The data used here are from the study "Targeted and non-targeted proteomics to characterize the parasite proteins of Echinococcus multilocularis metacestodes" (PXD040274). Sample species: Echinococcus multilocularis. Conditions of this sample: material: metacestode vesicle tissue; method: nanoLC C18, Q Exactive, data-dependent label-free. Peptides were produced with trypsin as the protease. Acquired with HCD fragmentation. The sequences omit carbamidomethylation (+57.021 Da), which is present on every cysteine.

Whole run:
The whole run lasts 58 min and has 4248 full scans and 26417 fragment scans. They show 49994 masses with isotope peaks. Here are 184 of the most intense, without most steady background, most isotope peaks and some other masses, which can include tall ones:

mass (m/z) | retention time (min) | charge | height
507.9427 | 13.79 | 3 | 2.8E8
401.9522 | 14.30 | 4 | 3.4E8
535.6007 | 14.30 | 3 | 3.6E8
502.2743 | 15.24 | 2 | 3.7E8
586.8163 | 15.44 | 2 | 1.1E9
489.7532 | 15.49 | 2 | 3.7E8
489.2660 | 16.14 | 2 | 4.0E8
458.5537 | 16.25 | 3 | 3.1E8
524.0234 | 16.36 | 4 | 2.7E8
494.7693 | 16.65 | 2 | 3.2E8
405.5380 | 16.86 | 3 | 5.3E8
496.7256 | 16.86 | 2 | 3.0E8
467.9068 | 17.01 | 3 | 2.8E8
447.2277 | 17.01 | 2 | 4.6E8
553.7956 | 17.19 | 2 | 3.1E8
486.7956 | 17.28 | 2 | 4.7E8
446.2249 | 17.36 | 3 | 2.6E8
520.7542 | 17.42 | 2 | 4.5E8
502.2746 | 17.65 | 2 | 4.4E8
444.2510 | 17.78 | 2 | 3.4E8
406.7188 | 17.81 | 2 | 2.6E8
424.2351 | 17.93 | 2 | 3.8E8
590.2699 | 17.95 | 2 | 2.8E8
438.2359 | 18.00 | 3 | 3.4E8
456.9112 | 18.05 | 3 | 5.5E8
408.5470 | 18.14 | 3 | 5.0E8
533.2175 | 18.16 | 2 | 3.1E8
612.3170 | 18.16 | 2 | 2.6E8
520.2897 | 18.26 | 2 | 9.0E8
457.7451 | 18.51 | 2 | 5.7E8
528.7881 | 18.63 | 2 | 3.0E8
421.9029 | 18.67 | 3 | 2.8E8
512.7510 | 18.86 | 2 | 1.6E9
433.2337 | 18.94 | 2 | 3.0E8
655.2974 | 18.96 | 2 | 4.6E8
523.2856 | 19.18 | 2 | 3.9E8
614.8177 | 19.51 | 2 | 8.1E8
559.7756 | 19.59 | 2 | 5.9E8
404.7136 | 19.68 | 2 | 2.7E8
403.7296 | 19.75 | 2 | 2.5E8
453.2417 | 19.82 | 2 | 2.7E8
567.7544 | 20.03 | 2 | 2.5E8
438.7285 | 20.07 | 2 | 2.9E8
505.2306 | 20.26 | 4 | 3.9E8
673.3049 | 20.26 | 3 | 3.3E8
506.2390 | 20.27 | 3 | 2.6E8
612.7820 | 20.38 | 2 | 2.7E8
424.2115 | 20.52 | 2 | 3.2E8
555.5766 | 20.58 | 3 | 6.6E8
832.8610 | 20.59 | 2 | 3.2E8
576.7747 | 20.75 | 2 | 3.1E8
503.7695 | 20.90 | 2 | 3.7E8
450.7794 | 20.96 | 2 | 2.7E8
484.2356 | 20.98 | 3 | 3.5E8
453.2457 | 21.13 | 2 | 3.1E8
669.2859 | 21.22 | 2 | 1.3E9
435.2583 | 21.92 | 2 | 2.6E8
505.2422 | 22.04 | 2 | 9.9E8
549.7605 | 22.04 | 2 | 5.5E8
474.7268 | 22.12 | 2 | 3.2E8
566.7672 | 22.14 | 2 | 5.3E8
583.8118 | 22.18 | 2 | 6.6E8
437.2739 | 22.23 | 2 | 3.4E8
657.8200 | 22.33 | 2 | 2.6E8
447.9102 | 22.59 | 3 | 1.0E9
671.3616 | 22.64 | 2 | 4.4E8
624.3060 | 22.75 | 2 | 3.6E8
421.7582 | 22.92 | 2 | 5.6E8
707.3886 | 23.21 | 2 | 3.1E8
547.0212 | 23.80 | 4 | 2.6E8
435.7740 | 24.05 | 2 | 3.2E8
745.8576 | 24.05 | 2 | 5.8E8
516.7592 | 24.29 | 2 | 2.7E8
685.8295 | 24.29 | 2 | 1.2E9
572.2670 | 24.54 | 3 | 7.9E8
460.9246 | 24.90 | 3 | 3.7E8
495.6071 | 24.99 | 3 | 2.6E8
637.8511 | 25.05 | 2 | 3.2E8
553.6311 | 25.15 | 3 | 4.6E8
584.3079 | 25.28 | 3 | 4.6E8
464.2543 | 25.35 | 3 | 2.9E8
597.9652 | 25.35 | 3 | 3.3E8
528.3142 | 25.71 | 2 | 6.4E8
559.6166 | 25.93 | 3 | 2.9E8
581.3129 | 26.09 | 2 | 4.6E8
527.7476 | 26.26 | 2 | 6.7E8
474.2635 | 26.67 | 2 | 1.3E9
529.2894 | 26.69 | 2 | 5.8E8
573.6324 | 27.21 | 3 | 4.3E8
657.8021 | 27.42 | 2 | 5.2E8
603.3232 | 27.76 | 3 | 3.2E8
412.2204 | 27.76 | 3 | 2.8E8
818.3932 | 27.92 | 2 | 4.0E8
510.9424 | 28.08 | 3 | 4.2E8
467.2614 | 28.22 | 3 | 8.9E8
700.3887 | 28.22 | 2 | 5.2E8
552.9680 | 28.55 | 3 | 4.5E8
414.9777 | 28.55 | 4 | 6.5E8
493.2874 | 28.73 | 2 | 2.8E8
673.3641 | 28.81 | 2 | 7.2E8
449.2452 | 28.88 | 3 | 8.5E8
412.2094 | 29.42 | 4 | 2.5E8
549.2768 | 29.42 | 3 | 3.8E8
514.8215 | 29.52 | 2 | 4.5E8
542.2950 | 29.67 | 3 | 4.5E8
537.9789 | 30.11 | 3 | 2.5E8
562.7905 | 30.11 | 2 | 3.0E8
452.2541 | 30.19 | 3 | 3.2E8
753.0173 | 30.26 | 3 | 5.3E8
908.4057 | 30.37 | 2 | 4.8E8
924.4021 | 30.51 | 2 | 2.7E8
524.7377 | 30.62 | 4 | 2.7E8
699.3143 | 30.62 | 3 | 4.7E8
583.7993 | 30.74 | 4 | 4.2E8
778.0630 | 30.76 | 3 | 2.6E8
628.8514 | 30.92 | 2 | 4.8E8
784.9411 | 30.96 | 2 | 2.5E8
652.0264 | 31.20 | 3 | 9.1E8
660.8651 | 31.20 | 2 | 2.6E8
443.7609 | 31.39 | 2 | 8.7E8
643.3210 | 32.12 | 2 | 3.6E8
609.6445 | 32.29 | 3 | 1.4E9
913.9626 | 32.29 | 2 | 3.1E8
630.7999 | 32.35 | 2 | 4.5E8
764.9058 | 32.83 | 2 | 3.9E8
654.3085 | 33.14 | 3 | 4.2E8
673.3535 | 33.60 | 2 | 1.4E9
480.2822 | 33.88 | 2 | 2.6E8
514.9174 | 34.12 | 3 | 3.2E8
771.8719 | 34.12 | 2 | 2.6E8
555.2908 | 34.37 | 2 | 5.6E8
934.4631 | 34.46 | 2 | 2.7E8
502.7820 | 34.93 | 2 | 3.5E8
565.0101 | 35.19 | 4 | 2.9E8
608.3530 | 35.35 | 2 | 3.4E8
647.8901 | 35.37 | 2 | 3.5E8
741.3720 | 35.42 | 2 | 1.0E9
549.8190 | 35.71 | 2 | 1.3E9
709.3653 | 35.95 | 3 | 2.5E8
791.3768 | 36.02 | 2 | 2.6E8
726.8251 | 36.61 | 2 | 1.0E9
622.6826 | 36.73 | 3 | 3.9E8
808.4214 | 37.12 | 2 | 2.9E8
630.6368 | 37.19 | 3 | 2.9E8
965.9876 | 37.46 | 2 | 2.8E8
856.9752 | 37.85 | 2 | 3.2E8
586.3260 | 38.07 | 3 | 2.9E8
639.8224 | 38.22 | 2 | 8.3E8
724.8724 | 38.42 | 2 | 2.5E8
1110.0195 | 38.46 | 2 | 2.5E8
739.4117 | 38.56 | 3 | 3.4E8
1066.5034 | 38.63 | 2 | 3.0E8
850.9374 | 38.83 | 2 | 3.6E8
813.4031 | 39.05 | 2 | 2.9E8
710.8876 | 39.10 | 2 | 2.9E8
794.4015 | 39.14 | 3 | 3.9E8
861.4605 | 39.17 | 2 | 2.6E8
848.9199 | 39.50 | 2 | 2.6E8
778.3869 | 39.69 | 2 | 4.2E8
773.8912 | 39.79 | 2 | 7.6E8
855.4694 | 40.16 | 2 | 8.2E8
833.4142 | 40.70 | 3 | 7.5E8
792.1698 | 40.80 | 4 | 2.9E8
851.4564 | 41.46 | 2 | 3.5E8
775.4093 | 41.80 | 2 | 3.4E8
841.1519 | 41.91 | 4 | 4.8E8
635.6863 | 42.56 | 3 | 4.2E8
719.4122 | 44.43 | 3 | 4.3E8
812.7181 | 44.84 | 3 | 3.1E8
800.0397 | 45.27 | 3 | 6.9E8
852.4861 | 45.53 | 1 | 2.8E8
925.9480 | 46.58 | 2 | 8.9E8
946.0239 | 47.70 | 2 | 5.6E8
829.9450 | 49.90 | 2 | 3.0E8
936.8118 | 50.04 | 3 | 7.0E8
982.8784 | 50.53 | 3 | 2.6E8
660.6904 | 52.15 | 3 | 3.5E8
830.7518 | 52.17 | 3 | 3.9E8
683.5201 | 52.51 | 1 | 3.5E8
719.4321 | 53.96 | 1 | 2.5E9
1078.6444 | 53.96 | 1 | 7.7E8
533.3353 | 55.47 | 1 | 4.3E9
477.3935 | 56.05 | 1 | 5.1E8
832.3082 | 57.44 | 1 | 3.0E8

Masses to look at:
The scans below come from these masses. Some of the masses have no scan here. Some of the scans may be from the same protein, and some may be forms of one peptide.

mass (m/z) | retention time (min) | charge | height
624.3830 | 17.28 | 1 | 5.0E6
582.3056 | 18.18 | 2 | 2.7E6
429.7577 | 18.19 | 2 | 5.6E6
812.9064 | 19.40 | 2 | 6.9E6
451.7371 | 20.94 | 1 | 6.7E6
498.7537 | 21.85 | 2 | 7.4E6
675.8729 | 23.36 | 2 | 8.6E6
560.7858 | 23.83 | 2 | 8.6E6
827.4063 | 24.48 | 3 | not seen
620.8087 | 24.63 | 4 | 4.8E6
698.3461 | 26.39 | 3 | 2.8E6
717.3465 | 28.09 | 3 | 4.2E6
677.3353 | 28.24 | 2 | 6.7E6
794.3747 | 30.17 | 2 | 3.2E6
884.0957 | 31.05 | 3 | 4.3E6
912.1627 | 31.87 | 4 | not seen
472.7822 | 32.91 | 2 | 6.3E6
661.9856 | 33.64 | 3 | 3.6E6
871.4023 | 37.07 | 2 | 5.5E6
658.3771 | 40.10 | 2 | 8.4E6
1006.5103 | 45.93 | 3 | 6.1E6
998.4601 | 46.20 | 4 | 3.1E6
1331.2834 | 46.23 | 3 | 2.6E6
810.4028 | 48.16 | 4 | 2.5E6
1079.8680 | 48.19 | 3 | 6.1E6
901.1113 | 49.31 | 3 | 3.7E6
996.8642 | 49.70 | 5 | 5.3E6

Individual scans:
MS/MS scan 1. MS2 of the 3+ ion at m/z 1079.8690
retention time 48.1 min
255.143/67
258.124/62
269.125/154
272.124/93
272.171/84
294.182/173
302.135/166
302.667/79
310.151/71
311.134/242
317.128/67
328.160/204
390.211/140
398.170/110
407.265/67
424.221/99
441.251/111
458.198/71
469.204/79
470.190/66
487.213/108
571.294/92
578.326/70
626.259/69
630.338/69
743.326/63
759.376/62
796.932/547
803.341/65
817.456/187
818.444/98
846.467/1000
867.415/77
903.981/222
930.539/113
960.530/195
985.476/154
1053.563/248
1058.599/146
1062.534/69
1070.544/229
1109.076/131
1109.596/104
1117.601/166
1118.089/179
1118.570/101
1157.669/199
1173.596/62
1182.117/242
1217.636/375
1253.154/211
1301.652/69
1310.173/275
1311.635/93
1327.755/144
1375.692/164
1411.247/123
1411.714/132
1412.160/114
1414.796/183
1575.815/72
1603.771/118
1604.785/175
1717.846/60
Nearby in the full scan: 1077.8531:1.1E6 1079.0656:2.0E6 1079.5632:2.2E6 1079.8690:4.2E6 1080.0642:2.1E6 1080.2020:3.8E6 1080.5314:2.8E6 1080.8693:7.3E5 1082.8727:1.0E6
Call: NATEAMNAAEQWLDVPQLIRPEEMINPR as its M+1 isotope, near certain, 99%
Source protein: Filamin (EmuJ_000716400, A0A068YBP2)
Ion assignments:
272.171	y2
630.338	y5
759.376	y6
985.476	y8
571.294	y9 2+
796.932	y13 2+
846.467	y14 2+
903.981	y15 2+
960.530	y16 2+
1053.563	y17 2+
1117.601	y18 2+
1182.117	y19 2+
1217.636	y20 2+
1253.154	y21 2+
1310.173	y22 2+
1375.692	y23 2+
487.213	b5
803.341	b8
255.143	y2-NH3
1575.815	y13-NH3
1109.076	y18-NH3 2+
1173.596	y19-NH3 2+
1301.652	y22-NH3 2+
269.125	b3-H2O
398.170	b4-H2O
469.204	b5-H2O
470.190	b5-NH3
272.124	internal AAE
302.135	internal ATE
317.128	internal AMN

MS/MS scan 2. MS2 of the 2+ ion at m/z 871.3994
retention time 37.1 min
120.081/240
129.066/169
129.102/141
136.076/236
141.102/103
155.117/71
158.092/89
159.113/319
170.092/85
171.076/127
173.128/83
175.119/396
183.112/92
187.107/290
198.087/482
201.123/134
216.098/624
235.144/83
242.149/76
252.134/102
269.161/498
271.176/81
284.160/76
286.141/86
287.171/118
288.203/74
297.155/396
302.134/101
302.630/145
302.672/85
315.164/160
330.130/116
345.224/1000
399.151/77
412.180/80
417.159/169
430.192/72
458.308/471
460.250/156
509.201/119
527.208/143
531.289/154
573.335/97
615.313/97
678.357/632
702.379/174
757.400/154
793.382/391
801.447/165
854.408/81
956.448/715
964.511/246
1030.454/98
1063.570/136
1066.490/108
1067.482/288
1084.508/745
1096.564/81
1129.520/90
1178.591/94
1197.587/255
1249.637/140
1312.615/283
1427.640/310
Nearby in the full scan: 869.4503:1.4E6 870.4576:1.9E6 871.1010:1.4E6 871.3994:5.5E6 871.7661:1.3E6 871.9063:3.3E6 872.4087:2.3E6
Call: GASVDDIQYDFADGLR, very likely, 90%
Source protein: Filamin (EmuJ_000716400, A0A068YBP2)
Ion assignments:
175.119	y1
288.203	y2
345.224	y3
460.250	y4
531.289	y5
678.357	y6
793.382	y7
956.448	y8
1084.508	y9
1197.587	y10
1312.615	y11
1427.640	y12
129.066	b2
216.098	b3
315.164	b4
430.192	b5
158.092	y1-NH3
271.176	y2-NH3
1066.490	y9-H2O
1067.482	y9-NH3
198.087	b3-H2O
297.155	b4-H2O
412.180	b5-H2O
527.208	b6-H2O
287.171	a4
159.113	internal SV-CO
187.107	internal SV
242.149	internal IQ
286.141	internal DGL
302.134	internal SVD
330.130	internal VDD
417.159	internal SVDD
120.081	imm F
136.076	imm Y

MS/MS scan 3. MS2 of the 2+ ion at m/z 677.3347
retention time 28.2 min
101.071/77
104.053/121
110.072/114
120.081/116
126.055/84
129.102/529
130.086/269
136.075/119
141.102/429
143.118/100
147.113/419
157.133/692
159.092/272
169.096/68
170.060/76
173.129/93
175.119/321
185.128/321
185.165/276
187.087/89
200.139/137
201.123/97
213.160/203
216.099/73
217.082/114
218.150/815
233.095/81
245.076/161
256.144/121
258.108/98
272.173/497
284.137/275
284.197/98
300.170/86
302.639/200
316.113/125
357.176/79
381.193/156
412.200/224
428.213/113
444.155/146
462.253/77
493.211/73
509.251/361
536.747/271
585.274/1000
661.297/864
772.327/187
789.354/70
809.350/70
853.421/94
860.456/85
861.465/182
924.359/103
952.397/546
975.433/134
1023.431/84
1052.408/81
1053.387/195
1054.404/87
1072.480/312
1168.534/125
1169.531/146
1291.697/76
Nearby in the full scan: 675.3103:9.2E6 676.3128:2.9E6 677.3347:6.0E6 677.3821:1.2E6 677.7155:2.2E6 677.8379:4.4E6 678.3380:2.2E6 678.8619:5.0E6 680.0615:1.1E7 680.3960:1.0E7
Call: IAPPWQPACDAK, near certain, 99%
Source protein: Filamin (EmuJ_000716400, A0A068YBP2)
Ion assignments:
147.113	y1
218.150	y2
493.211	y4
661.297	y6
789.354	y7
975.433	y8
1072.480	y9
536.747	y9 2+
1169.531	y10
585.274	y10 2+
185.128	b2
861.465	b8
129.102	y1-H2O
130.086	y1-NH3
200.139	y2-H2O
201.123	y2-NH3
772.327	y7-NH3
157.133	a2
141.102	internal AP-CO
169.096	internal AP
256.144	internal PW-CO
284.137	internal PW
381.193	internal PPW
412.200	internal PWQ
444.155	internal PACD
509.251	internal PPWQ
101.071	imm Q
159.092	imm W

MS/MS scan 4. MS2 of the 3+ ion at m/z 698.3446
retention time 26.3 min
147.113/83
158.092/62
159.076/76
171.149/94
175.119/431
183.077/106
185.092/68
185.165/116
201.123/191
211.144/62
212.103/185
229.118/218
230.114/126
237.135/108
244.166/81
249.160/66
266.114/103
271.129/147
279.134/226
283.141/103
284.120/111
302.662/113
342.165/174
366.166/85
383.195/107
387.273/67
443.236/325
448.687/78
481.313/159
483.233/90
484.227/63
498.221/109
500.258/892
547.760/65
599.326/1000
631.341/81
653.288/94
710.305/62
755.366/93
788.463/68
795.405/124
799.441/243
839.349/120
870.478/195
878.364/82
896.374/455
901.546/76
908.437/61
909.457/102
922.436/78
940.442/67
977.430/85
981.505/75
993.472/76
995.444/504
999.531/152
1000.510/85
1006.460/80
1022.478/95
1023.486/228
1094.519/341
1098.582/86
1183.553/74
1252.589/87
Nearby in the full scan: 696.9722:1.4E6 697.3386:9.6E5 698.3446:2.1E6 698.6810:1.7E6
Call: VHTEDAGEGVVEATVVGPNGR, near certain, 99%
Source protein: Filamin (EmuJ_000716400, A0A068YBP2)
Ion assignments:
175.119	y1
443.236	y4
500.258	y5
599.326	y6
799.441	y8
870.478	y9
999.531	y10
1098.582	y11
237.135	b2
653.288	b6
710.305	b7
839.349	b8
896.374	b9
448.687	b9 2+
995.444	b10
498.221	b10 2+
1094.519	b11
547.760	b11 2+
158.092	y1-NH3
483.233	y5-NH3
981.505	y10-H2O
878.364	b9-H2O
977.430	b10-H2O
922.436	b19-H2O 2+
201.123	internal TV
212.103	internal PN
229.118	internal VE

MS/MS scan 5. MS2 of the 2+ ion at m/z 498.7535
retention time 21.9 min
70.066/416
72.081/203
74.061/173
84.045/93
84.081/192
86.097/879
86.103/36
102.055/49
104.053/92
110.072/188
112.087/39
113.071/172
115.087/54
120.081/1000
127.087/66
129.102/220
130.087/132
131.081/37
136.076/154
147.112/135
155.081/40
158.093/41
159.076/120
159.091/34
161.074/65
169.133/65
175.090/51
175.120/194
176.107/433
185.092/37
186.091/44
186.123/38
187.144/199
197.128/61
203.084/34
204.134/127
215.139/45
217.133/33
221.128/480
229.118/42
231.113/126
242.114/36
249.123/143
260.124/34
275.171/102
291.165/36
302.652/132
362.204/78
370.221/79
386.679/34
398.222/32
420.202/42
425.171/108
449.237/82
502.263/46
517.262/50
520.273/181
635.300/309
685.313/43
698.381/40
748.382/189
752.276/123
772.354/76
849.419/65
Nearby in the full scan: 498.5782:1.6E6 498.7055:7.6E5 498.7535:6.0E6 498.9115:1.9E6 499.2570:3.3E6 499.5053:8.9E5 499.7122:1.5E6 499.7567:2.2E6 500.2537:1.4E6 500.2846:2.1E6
Call: FTIDASSAGK, near certain, 99%
Source protein: Filamin (EmuJ_000716400, A0A068YBP2)
Ion assignments:
147.112	y1
204.134	y2
275.171	y3
449.237	y5
520.273	y6
748.382	y8
849.419	y9
249.123	b2
362.204	b3
635.300	b6
129.102	y1-H2O
130.087	y1-NH3
186.123	y2-H2O
502.263	y6-H2O
231.113	b2-H2O
221.128	a2
187.144	internal TI-CO
197.128	internal TI-H2O
215.139	internal TI
229.118	internal ID
74.061	imm T
84.081	imm K-NH3
86.097	imm L/I
120.081	imm F
Probable co-eluting peptide: TGTITTFSGAHNMR, 3+, precursor 498.58. Ions: b2 159.076, y1 175.120, b3 260.124, y3 420.202, y6 685.313, y7 772.354

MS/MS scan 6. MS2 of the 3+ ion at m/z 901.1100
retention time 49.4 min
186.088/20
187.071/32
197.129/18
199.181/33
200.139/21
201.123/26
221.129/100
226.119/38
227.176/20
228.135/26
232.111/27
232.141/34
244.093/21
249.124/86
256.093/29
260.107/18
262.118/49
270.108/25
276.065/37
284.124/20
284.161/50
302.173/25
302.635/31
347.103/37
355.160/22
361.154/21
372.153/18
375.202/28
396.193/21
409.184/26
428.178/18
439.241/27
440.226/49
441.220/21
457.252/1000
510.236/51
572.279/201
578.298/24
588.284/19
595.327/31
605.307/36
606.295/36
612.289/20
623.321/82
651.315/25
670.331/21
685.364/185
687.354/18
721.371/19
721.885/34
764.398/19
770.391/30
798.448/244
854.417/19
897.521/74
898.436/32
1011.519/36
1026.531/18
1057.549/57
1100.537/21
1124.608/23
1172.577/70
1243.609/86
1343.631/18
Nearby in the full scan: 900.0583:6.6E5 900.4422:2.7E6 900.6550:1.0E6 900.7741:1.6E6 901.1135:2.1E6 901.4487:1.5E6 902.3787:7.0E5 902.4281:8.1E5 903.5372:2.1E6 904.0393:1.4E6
Call: TFFNIFTTGAGEGIADCVILDPQGR as its M+2 isotope, near certain, 99%
Source protein: Filamin (EmuJ_000716400, A0A068YBP2)
Ion assignments:
232.141	y2
457.252	y4
572.279	y5
685.364	y6
798.448	y7
897.521	y8
1057.549	y9
1172.577	y10
1243.609	y11
249.124	b2
396.193	b3
510.236	b4
623.321	b5
770.391	b6
1100.537	b10
1343.631	b13
439.241	y4-H2O
440.226	y4-NH3
605.307	b5-H2O
606.295	b5-NH3
854.417	b7-NH3
221.129	a2
595.327	a5
186.088	internal QG
187.071	internal GE
199.181	internal IL-CO
200.139	internal NI-CO
226.119	internal PQ
227.176	internal IL
228.135	internal NI
232.111	internal CV-CO
244.093	internal GEG
260.107	internal CV
262.118	internal FN
276.065	internal DC
347.103	internal ADC
375.202	internal FNI
409.184	internal FFN

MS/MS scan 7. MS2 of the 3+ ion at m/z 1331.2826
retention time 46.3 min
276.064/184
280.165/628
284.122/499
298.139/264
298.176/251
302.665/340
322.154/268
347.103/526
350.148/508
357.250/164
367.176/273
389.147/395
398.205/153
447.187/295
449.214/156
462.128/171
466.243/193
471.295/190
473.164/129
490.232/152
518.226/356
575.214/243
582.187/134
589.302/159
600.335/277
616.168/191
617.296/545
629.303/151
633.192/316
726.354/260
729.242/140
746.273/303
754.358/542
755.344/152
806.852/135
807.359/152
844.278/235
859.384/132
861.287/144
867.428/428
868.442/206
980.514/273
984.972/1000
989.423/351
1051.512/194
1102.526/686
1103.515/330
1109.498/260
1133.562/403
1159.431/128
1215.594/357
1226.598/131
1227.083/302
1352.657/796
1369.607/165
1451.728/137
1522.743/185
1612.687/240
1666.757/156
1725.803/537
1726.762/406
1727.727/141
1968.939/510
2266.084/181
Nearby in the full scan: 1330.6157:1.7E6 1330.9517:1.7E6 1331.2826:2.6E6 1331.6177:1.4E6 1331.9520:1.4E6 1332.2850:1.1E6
Call: IDCADNGDGSATVVYWPTVPGEYAVHILCNDENIPK as its M+2 isotope, very likely, 90%
Source protein: Filamin (EmuJ_000716400, A0A068YBP2)
Ion assignments:
357.250	y3
471.295	y4
600.335	y5
989.423	y8
1102.526	y9
1215.594	y10
1352.657	y11
1451.728	y12
1522.743	y13
1968.939	y17
984.972	y17 2+
2266.084	y20
1133.562	y20 2+
1226.598	y21 2+
389.147	b3
575.214	b5
746.273	b7
729.242	b7-NH3
844.278	b8-NH3
1159.431	b12-H2O
280.165	internal PTV-H2O
284.122	internal PGE
298.176	internal PTV
347.103	internal DCA
447.187	internal PGEY
449.214	internal VYW
462.128	internal DCAD
473.164	internal NDEN
518.226	internal PGEYA

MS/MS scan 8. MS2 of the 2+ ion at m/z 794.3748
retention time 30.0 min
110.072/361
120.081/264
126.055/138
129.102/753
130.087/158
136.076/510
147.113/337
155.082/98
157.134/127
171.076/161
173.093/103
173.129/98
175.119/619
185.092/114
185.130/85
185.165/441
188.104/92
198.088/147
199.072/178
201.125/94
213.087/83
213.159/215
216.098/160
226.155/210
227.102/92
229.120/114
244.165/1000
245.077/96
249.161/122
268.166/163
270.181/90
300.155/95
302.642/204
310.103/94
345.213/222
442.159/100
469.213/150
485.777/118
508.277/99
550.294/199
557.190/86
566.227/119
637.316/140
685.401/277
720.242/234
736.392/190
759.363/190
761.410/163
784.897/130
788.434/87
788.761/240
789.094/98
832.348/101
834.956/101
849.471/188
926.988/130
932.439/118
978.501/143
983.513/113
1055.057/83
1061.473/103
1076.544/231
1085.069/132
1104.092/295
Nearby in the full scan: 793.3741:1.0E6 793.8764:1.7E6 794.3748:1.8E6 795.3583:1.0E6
Call: QSEDNYLVEYTPK as its M+2 isotope, near certain, 99%
Source protein: Filamin (EmuJ_000716400, A0A068YBP2)
Ion assignments:
147.113	y1
244.165	y2
345.213	y3
508.277	y4
637.316	y5
736.392	y6
849.471	y7
216.098	b2
129.102	y1-H2O
130.087	y1-NH3
226.155	y2-H2O
198.088	b2-H2O
199.072	b2-NH3
442.159	b4-H2O
557.190	b5-NH3
720.242	b6-NH3
832.348	b7-H2O
188.104	a2
136.076	imm Y

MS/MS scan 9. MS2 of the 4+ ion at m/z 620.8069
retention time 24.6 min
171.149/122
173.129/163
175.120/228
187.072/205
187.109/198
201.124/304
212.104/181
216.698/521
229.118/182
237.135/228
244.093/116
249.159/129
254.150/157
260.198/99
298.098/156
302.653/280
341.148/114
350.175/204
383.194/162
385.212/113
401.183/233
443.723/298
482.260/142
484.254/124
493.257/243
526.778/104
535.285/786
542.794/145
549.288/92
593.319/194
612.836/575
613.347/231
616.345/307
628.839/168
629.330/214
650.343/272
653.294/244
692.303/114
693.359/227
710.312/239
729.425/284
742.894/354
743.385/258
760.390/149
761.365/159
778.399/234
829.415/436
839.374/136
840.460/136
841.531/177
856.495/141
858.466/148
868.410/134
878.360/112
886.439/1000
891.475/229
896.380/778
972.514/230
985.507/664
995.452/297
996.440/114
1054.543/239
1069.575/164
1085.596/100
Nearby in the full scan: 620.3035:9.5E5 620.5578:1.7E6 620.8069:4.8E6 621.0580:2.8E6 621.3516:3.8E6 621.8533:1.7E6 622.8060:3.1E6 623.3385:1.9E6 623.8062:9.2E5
Call: VHTEDAGEGVVEATVVGPNGREEK as its M+1 isotope, near certain, 99%
Source protein: Filamin (EmuJ_000716400, A0A068YBP2)
Ion assignments:
829.415	y7
886.439	y8
443.723	y8 2+
985.507	y9
493.257	y9 2+
542.794	y10 2+
593.319	y11 2+
628.839	y12 2+
693.359	y13 2+
742.894	y14 2+
237.135	b2
653.294	b6
710.312	b7
896.380	b9
995.452	b10
484.254	y9-H2O 2+
692.303	b7-H2O
878.360	b9-H2O
244.093	internal DAG
254.150	internal VGP
385.212	internal EGVV

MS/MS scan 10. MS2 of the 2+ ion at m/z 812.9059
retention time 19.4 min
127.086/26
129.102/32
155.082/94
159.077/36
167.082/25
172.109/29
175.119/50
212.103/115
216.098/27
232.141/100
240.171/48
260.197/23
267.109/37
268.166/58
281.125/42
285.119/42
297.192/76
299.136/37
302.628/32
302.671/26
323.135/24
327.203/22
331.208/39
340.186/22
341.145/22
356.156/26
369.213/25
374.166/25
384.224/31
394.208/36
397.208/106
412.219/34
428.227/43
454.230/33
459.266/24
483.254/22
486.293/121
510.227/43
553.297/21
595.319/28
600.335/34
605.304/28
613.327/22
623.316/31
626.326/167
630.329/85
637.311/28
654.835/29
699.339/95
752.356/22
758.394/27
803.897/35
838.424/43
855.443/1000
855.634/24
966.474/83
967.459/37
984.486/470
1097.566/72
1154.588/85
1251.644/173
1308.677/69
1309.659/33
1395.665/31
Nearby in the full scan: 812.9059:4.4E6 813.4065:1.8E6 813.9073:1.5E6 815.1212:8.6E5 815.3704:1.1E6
Call: ASASGPGIEPQGNQVGR, near certain, 99%
Source protein: Filamin (EmuJ_000716400, A0A068YBP2)
Ion assignments:
175.119	y1
232.141	y2
331.208	y3
459.266	y4
630.329	y6
758.394	y7
855.443	y8
428.227	y8 2+
984.486	y9
1097.566	y10
1154.588	y11
1251.644	y12
626.326	y12 2+
1308.677	y13
654.835	y13 2+
159.077	b2
374.166	b5
838.424	y8-NH3
966.474	y9-H2O
967.459	y9-NH3
212.103	b3-H2O
299.136	b4-H2O
356.156	b5-H2O
510.227	b7-H2O
623.316	b8-H2O
752.356	b9-H2O
803.897	precursor-H2O 2+
127.086	internal GP-CO
155.082	internal GP
216.098	internal ASG
268.166	internal PGI
340.186	internal IEP
397.208	internal PGIE

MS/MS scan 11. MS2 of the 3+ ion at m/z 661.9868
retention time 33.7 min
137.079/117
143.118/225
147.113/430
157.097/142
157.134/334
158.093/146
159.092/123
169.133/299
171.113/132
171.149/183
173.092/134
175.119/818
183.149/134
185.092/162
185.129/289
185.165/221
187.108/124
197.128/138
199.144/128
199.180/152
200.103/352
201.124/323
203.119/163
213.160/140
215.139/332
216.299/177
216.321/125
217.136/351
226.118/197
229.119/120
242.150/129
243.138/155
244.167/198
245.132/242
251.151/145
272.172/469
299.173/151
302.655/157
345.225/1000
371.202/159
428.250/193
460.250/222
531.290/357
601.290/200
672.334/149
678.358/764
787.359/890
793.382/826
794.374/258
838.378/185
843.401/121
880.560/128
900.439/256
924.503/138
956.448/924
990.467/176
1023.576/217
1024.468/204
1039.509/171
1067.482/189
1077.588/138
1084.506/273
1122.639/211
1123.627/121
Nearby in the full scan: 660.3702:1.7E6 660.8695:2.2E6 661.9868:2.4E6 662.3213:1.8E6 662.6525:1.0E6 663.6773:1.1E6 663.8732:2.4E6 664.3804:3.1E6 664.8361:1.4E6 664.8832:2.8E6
Relative to scan 2, the neutral mass is about 242.15 Da heavier. Shared peaks include scan 2's y1, y3, y4, y5, y6, y7, y8 and y9. Moved by the same mass: that scan's b5 to 672.334 (b7 here).
Call: NKGASVDDIQYDFADGLR, near certain, 99%
Source protein: Filamin (EmuJ_000716400, A0A068YBP2)
Ion assignments:
175.119	y1
345.225	y3
460.250	y4
531.290	y5
678.358	y6
793.382	y7
956.448	y8
1084.506	y9
371.202	b4
672.334	b7
787.359	b8
900.439	b9
158.093	y1-NH3
1067.482	y9-NH3
226.118	b2-NH3
272.172	a3
143.118	internal GL-CO
171.113	internal GL
187.108	internal SV
201.124	internal DI-CO
229.119	internal DI
242.150	internal IQ

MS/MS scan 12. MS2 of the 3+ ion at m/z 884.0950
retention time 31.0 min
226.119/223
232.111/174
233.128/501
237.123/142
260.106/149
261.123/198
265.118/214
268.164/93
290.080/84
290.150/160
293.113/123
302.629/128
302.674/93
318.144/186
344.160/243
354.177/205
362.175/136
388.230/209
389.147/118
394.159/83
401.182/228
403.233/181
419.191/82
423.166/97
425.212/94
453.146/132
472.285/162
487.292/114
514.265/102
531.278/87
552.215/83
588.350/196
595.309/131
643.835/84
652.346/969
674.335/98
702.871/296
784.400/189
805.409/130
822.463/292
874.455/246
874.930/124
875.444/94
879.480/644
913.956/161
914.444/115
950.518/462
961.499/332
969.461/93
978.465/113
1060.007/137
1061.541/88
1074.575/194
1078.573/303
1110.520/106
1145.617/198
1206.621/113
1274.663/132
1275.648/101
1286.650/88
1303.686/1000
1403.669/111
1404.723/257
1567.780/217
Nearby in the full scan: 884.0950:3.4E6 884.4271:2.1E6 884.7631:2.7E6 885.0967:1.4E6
Call: IGPYTYECVYTPQQAGPHTVNVR, near certain, 99%
Source protein: Filamin (EmuJ_000716400, A0A068YBP2)
Ion assignments:
388.230	y3
487.292	y4
588.350	y5
822.463	y7
879.480	y8
950.518	y9
1078.573	y10
1206.621	y11
1303.686	y12
652.346	y12 2+
1404.723	y13
702.871	y13 2+
1567.780	y14
784.400	y14 2+
913.956	y16 2+
978.465	y17 2+
1060.007	y18 2+
1110.520	y19 2+
268.164	b3
1061.541	y10-NH3
531.278	y10-NH3 2+
595.309	y11-NH3 2+
1286.650	y12-NH3
643.835	y12-NH3 2+
969.461	y17-H2O 2+
514.265	b5-H2O
226.119	internal PQ
232.111	internal CV-CO
233.128	internal PY-CO
237.123	internal YT-CO
260.106	internal CV
261.123	internal PY
265.118	internal YT
290.080	internal EC
293.113	internal YE
318.144	internal GPY
354.177	internal PQQ
389.147	internal ECV
394.159	internal TYE
419.191	internal GPYT
423.166	internal CVY
425.212	internal PQQA
453.146	internal YEC
552.215	internal YECV

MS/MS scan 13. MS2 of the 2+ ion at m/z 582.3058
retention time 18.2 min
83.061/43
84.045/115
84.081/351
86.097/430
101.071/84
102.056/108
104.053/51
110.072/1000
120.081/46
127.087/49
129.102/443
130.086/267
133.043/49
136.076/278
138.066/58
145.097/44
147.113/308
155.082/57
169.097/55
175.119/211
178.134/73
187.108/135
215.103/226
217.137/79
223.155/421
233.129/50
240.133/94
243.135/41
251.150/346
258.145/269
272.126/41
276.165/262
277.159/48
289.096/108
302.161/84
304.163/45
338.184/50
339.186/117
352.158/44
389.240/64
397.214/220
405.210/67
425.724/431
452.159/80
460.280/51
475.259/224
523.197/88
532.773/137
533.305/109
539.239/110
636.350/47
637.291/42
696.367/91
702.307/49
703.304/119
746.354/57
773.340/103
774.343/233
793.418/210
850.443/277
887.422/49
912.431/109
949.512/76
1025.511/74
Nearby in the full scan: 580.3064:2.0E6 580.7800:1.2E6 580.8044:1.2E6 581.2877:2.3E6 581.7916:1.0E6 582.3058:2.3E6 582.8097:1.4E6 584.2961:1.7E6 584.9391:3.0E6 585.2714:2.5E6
Call: VDVGPYKETR, near certain, 99%
Source protein: Filamin (EmuJ_000716400, A0A068YBP2)
Ion assignments:
175.119	y1
276.165	y2
405.210	y3
533.305	y4
696.367	y5
793.418	y6
397.214	y6 2+
850.443	y7
425.724	y7 2+
949.512	y8
475.259	y8 2+
532.773	y9 2+
215.103	b2
187.108	a2
272.126	internal DVG
84.045	imm E-H2O
84.081	imm K-NH3
102.056	imm E
136.076	imm Y
Probable co-eluting peptide: HLCQYAIEK, 2+, precursor 581.29. Ions: y1 147.113, b2 251.150, y3 389.240, y4 460.280, b4 539.239, b5 702.307, b6 773.340

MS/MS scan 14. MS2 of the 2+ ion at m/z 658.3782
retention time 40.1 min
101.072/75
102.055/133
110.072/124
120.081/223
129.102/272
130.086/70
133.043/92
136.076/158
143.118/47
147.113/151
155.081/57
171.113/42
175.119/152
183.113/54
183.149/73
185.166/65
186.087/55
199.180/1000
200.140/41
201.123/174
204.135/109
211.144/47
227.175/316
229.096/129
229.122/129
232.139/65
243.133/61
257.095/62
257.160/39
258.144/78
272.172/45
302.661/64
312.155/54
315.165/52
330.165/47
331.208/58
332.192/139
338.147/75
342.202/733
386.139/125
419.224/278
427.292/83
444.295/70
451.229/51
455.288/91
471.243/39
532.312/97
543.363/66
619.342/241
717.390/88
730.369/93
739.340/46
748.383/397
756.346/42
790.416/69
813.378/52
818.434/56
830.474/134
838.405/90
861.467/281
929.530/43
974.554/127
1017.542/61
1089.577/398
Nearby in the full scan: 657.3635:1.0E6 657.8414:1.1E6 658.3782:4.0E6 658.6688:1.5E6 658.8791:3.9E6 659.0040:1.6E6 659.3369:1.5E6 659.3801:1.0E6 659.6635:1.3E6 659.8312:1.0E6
Call: LIDLIESLSGQK, near certain, 99%
Source protein: Filamin (EmuJ_000716400, A0A068YBP2)
Ion assignments:
147.113	y1
332.192	y3
419.224	y4
532.312	y5
619.342	y6
748.383	y7
861.467	y8
974.554	y9
1089.577	y10
227.175	b2
342.202	b3
455.288	b4
129.102	y1-H2O
130.086	y1-NH3
257.160	y2-H2O
258.144	y2-NH3
315.165	y3-NH3
730.369	y7-H2O
199.180	a2
427.292	a4
183.113	internal SL-H2O
186.087	internal GQ
201.123	internal SL
243.133	internal IE
312.155	internal IES-H2O
330.165	internal IES
471.243	internal DLIE
101.072	imm Q
102.055	imm E

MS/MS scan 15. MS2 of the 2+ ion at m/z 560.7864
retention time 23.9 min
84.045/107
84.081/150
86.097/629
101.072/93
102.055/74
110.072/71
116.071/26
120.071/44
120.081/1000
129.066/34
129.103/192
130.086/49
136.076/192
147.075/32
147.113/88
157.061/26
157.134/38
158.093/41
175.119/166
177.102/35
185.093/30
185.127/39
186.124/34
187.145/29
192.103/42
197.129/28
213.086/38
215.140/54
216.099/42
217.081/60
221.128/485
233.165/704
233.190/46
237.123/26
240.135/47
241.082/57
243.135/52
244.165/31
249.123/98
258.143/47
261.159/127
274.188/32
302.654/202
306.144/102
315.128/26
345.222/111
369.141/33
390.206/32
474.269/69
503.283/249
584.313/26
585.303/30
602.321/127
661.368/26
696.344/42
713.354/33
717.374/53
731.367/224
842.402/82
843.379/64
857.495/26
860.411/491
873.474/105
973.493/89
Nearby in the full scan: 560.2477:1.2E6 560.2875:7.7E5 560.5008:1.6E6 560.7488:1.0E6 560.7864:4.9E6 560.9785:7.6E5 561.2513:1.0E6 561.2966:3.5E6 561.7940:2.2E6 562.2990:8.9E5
Call: FLEEQEGLR, near certain, 99%
Source protein: Filamin (EmuJ_000716400, A0A068YBP2)
Ion assignments:
175.119	y1
345.222	y3
474.269	y4
602.321	y5
731.367	y6
860.411	y7
973.493	y8
261.159	b2
390.206	b3
158.093	y1-NH3
584.313	y5-H2O
585.303	y5-NH3
713.354	y6-H2O
842.402	y7-H2O
843.379	y7-NH3
233.165	a2
215.140	internal LE-CO
243.135	internal LE
315.128	internal QEG
84.045	imm E-H2O
86.097	imm L/I
101.072	imm Q
102.055	imm E
120.081	imm F

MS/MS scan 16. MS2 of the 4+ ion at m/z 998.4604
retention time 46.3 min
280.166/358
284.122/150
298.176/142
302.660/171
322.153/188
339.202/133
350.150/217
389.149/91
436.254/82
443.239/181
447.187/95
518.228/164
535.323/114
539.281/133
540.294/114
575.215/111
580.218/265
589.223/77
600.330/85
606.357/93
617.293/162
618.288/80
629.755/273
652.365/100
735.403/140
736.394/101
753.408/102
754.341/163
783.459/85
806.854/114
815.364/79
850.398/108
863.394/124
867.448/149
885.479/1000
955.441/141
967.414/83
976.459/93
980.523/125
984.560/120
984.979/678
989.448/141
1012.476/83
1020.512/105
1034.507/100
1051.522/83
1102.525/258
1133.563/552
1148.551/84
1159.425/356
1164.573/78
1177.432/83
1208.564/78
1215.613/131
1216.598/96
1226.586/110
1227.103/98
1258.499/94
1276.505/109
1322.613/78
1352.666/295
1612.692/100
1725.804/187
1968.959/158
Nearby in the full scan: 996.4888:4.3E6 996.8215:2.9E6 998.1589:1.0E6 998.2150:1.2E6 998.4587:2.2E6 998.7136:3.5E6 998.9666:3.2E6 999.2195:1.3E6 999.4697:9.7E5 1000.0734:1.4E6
Call: IDCADNGDGSATVVYWPTVPGEYAVHILCNDENIPK as its M+1 isotope, very likely, 90%
Source protein: Filamin (EmuJ_000716400, A0A068YBP2)
Ion assignments:
600.330	y5
989.448	y8
1102.525	y9
1215.613	y10
1352.666	y11
1968.959	y17
984.979	y17 2+
1034.507	y18 2+
1133.563	y20 2+
1226.586	y21 2+
389.149	b3
575.215	b5
1177.432	b12
1276.505	b13
976.459	y17-NH3 2+
1159.425	b12-H2O
1258.499	b13-H2O
280.166	internal PTV-H2O
284.122	internal PGE
298.176	internal PTV
447.187	internal PGEY
518.228	internal PGEYA
617.293	internal PGEYAV

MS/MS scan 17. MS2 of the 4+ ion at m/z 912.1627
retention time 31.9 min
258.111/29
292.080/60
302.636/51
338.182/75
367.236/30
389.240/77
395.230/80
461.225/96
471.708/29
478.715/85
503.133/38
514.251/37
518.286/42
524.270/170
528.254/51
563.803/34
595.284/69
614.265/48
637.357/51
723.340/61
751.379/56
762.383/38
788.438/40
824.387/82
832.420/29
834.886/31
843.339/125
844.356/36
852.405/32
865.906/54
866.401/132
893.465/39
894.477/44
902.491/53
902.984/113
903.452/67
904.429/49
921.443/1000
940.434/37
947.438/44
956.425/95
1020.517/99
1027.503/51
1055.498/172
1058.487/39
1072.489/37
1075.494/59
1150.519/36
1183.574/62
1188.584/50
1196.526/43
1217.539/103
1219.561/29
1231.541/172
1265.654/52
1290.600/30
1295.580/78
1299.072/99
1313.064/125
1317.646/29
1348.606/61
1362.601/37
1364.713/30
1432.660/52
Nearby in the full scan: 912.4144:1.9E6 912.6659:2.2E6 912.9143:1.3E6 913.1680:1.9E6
Call: GQREPCDIVPNMDRPNTYSCAYVPTQAGEYR as its M+1 isotope, very likely, 90%
Source protein: Filamin (EmuJ_000716400, A0A068YBP2)
Ion assignments:
338.182	y2
595.284	y5
723.340	y6
824.387	y7
921.443	y8
461.225	y8 2+
1020.517	y9
1183.574	y10
1295.580	y22 2+
1196.526	y30 3+
843.339	b7
956.425	b8
478.715	b8 2+
1055.498	b9
528.254	b9 2+
834.886	b14 2+
940.434	b16 2+
1072.489	b18 2+
1231.541	b21 2+
1313.064	b22 2+
1362.601	b23 2+
904.429	y8-NH3
1058.487	y18-NH3 2+
1027.503	a9

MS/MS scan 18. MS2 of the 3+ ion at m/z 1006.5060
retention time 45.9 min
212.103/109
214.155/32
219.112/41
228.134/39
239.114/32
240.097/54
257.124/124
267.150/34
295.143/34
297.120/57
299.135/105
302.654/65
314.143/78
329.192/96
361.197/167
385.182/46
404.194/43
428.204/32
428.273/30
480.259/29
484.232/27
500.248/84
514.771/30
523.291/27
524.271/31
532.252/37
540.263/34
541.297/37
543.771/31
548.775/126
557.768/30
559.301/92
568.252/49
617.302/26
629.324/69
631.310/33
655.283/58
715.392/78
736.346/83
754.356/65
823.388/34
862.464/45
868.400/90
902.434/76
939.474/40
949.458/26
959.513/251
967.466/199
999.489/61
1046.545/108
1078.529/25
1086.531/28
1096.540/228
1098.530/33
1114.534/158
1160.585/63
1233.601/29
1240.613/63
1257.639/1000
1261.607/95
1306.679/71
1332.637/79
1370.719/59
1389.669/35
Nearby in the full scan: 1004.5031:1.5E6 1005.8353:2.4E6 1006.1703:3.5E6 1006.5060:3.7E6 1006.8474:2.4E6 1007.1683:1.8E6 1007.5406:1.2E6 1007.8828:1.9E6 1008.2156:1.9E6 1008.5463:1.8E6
Call: MEGLHSVNVFFAGQQIPNSPFGVMVGPR as its M+2 isotope, near certain, 99%
Source protein: Filamin (EmuJ_000716400, A0A068YBP2)
Ion assignments:
329.192	y3
559.301	y5
715.392	y7
862.464	y8
959.513	y9
480.259	y9 2+
1046.545	y10
1160.585	y11
1257.639	y12
629.324	y12 2+
1370.719	y13
568.252	b5
655.283	b6
754.356	b7
868.400	b8
967.466	b9
484.232	b9 2+
1114.534	b10
557.768	b10 2+
1261.607	b11
631.310	b11 2+
1332.637	b12
1389.669	b13
823.388	b15 2+
514.771	y10-H2O 2+
1240.613	y12-NH3
736.346	b7-H2O
949.458	b9-H2O
540.263	a5
939.474	a9
1233.601	a11
212.103	internal PN
219.112	internal FA
257.124	internal QQ
267.150	internal FF-CO
295.143	internal FF
299.135	internal PNS
314.143	internal GQQ
385.182	internal AGQQ
404.194	internal FAGQ

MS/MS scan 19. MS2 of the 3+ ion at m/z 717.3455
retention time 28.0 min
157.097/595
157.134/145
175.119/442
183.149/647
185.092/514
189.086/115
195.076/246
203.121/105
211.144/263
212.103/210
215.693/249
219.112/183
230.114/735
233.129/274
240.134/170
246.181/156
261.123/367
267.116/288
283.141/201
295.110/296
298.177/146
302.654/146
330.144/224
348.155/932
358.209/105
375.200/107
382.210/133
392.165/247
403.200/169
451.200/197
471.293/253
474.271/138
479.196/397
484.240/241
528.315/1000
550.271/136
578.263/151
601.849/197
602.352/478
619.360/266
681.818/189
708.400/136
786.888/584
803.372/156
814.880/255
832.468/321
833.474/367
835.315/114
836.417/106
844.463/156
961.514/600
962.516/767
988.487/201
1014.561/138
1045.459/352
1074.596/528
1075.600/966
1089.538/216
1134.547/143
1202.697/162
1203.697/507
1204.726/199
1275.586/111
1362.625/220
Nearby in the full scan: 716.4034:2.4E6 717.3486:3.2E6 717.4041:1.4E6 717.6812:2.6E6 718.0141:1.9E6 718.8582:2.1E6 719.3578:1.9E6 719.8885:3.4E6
Call: SPYMVPISADTGKCDPNAVK, near certain, 99%
Source protein: Filamin (EmuJ_000716400, A0A068YBP2)
Ion assignments:
246.181	y2
528.315	y5
803.372	y7
988.487	y9
1089.538	y10
1275.586	y12
1362.625	y13
681.818	y13 2+
786.888	y15 2+
836.417	y16 2+
185.092	b2
348.155	b3
479.196	b4
578.263	b5
330.144	b3-H2O
157.097	a2
451.200	a4
550.271	a5
283.141	internal PNA
298.177	internal PIS
382.210	internal PNAV
392.165	internal PYM
484.240	internal PISAD

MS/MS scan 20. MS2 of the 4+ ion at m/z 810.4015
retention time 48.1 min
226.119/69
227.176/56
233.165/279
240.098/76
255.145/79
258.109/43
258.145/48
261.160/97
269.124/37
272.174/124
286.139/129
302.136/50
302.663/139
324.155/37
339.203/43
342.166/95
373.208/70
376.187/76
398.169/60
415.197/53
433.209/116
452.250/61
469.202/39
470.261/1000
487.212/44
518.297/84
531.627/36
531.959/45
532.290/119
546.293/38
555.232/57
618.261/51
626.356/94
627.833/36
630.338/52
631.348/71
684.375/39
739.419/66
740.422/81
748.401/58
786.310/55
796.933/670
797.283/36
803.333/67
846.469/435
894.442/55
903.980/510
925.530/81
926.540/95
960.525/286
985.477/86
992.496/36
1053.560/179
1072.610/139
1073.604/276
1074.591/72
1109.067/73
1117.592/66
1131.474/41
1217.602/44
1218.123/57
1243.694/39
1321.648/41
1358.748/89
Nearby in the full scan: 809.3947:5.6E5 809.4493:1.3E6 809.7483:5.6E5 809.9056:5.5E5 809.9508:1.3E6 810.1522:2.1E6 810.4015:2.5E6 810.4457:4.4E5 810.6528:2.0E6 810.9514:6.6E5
Call: NATEAMNAAEQWLDVPQLIRPEEMINPR as its M+2 isotope, near certain, 98%
Source protein: Filamin (EmuJ_000716400, A0A068YBP2)
Ion assignments:
272.174	y2
630.338	y5
985.477	y8
627.833	y10 2+
684.375	y11 2+
748.401	y12 2+
796.933	y13 2+
531.627	y13 3+
846.469	y14 2+
903.980	y15 2+
960.525	y16 2+
1053.560	y17 2+
1117.592	y18 2+
487.212	b5
618.261	b6
803.333	b8
1131.474	b11
255.145	y2-NH3
1109.067	y18-NH3 2+
269.124	b3-H2O
398.169	b4-H2O
469.202	b5-H2O
786.310	b8-NH3
226.119	internal PQ
227.176	internal LI
240.098	internal EQ-H2O
258.109	internal EQ
302.136	internal ATE
339.203	internal PQL
415.197	internal WLD
531.959	y13 3+ 13C
532.290	y13 3+ 13C2

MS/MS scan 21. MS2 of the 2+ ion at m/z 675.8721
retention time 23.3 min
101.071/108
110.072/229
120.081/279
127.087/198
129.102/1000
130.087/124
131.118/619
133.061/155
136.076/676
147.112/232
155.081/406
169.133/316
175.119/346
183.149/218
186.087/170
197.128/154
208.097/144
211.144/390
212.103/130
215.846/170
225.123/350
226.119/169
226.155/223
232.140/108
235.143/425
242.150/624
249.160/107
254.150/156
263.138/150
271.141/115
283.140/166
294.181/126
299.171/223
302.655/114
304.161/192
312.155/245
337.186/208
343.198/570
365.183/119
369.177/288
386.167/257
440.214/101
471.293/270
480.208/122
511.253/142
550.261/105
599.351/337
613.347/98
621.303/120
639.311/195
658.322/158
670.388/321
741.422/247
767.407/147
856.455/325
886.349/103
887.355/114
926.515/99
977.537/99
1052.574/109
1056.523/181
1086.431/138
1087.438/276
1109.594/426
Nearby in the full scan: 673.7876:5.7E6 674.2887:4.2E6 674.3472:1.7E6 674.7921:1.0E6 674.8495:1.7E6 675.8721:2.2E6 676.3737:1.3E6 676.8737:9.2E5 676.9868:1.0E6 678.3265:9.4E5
Call: IQGPVDAAGAKPLN, near certain, 99%
Source protein: Filamin (EmuJ_000716400, A0A068YBP2)
Ion assignments:
133.061	y1
343.198	y3
471.293	y4
599.351	y6
670.388	y7
741.422	y8
856.455	y9
1052.574	y11
1109.594	y12
242.150	b2
299.171	b3
225.123	b2-NH3
254.150	internal GPV
271.141	internal AAGA
283.140	internal QGP
312.155	internal PVD
369.177	internal GPVD
511.253	internal PVDAAG
101.071	imm Q

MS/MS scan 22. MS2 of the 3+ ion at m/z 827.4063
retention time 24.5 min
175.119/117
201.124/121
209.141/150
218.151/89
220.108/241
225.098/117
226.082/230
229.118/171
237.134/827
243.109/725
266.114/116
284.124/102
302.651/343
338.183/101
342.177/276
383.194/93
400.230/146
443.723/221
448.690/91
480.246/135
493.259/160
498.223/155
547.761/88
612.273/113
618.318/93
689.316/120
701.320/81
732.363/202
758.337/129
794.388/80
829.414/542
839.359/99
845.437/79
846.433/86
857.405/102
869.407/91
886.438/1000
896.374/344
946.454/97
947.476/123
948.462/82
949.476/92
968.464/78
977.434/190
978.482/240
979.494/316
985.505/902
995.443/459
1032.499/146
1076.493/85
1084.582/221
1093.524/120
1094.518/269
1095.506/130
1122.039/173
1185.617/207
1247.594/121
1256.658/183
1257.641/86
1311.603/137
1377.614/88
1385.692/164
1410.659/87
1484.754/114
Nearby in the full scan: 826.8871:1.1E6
Call: VHTEDAGEGVVEATVVGPNGREEK as its M+1 isotope, near certain, 99%
Source protein: Filamin (EmuJ_000716400, A0A068YBP2)
Ion assignments:
618.318	y5
732.363	y6
829.414	y7
886.438	y8
443.723	y8 2+
985.505	y9
493.259	y9 2+
1084.582	y10
1185.617	y11
1256.658	y12
1385.692	y13
1484.754	y14
949.476	y19 2+
1122.039	y22 2+
237.134	b2
338.183	b3
839.359	b8
896.374	b9
448.690	b9 2+
995.443	b10
498.223	b10 2+
1094.518	b11
547.761	b11 2+
612.273	b12 2+
869.407	y8-NH3
968.464	y9-NH3
977.434	b10-H2O
1076.493	b11-H2O
1377.614	b14-H2O
689.316	b14-H2O 2+
1093.524	b22-H2O 2+
209.141	a2
201.124	internal TV
229.118	internal VE

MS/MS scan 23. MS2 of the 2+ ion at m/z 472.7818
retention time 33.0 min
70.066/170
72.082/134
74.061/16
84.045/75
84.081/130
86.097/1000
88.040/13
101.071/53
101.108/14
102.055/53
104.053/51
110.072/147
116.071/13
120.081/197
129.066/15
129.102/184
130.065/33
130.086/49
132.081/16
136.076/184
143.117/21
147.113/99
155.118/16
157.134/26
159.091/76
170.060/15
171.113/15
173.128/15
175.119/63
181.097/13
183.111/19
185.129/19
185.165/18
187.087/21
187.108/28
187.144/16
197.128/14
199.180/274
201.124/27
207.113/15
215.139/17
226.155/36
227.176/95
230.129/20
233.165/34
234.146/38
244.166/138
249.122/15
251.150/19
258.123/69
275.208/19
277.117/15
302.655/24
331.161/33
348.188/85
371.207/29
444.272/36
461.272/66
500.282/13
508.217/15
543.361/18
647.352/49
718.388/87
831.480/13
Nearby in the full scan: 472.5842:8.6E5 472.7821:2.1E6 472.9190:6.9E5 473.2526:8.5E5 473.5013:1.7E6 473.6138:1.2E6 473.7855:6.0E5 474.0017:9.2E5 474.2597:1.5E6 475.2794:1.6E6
Call: LLAWLNSK, near certain, 99%
Source protein: Filamin (EmuJ_000716400, A0A068YBP2)
Ion assignments:
147.113	y1
234.146	y2
348.188	y3
461.272	y4
647.352	y5
718.388	y6
831.480	y7
227.176	b2
129.102	y1-H2O
130.086	y1-NH3
331.161	y3-NH3
199.180	a2
157.134	internal LA-CO
185.129	internal LA
230.129	internal AW-CO
258.123	internal AW
371.207	internal LAW
84.081	imm K-NH3
86.097	imm L/I
101.108	imm K
159.091	imm W

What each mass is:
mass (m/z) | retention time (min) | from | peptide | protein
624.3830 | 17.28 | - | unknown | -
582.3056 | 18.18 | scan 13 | VDVGPYKETR | Filamin (A0A068YBP2)
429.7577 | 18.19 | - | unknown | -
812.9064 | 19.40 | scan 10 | ASASGPGIEPQGNQVGR | Filamin (A0A068YBP2)
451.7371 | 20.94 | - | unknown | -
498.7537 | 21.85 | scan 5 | FTIDASSAGK | Filamin (A0A068YBP2)
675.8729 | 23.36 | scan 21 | IQGPVDAAGAKPLN | Filamin (A0A068YBP2)
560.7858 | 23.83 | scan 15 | FLEEQEGLR | Filamin (A0A068YBP2)
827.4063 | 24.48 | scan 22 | VHTEDAGEGVVEATVVGPNGREEK as its M+1 isotope | Filamin (A0A068YBP2)
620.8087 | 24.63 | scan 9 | VHTEDAGEGVVEATVVGPNGREEK as its M+1 isotope | Filamin (A0A068YBP2)
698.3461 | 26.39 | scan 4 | VHTEDAGEGVVEATVVGPNGR | Filamin (A0A068YBP2)
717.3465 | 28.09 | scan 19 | SPYMVPISADTGKCDPNAVK | Filamin (A0A068YBP2)
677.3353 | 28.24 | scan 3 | IAPPWQPACDAK | Filamin (A0A068YBP2)
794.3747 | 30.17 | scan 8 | QSEDNYLVEYTPK as its M+2 isotope | Filamin (A0A068YBP2)
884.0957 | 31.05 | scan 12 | IGPYTYECVYTPQQAGPHTVNVR | Filamin (A0A068YBP2)
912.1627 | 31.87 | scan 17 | GQREPCDIVPNMDRPNTYSCAYVPTQAGEYR as its M+1 isotope | Filamin (A0A068YBP2)
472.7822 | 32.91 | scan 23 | LLAWLNSK | Filamin (A0A068YBP2)
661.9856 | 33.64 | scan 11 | NKGASVDDIQYDFADGLR | Filamin (A0A068YBP2)
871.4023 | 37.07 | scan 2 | GASVDDIQYDFADGLR | Filamin (A0A068YBP2)
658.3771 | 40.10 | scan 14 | LIDLIESLSGQK | Filamin (A0A068YBP2)
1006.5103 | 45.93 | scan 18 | MEGLHSVNVFFAGQQIPNSPFGVMVGPR as its M+2 isotope | Filamin (A0A068YBP2)
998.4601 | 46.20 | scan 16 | IDCADNGDGSATVVYWPTVPGEYAVHILCNDENIPK as its M+1 isotope | Filamin (A0A068YBP2)
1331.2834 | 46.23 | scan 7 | IDCADNGDGSATVVYWPTVPGEYAVHILCNDENIPK as its M+2 isotope | Filamin (A0A068YBP2)
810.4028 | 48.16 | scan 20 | NATEAMNAAEQWLDVPQLIRPEEMINPR as its M+2 isotope | Filamin (A0A068YBP2)
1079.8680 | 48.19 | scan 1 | NATEAMNAAEQWLDVPQLIRPEEMINPR as its M+1 isotope | Filamin (A0A068YBP2)
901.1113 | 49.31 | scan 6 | TFFNIFTTGAGEGIADCVILDPQGR as its M+2 isotope | Filamin (A0A068YBP2)
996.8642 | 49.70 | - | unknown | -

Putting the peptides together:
- Scans 1, 2, 3, 4, 5, 6, 7, 8, 9, 10, 11, 12, 13, 14, 15, 16, 17, 18, 19, 20, 21, 22 and 23: 20 peptides of Filamin (EmuJ_000716400, A0A068YBP2). These scans cover residues 131-160, 184-192, 245-252, 297-324, 377-386, 398-428, 456-472, 474-498, 509-563, 586-597, 621-644, 650-672, 685-694 and 736-791 of its 2571 residues.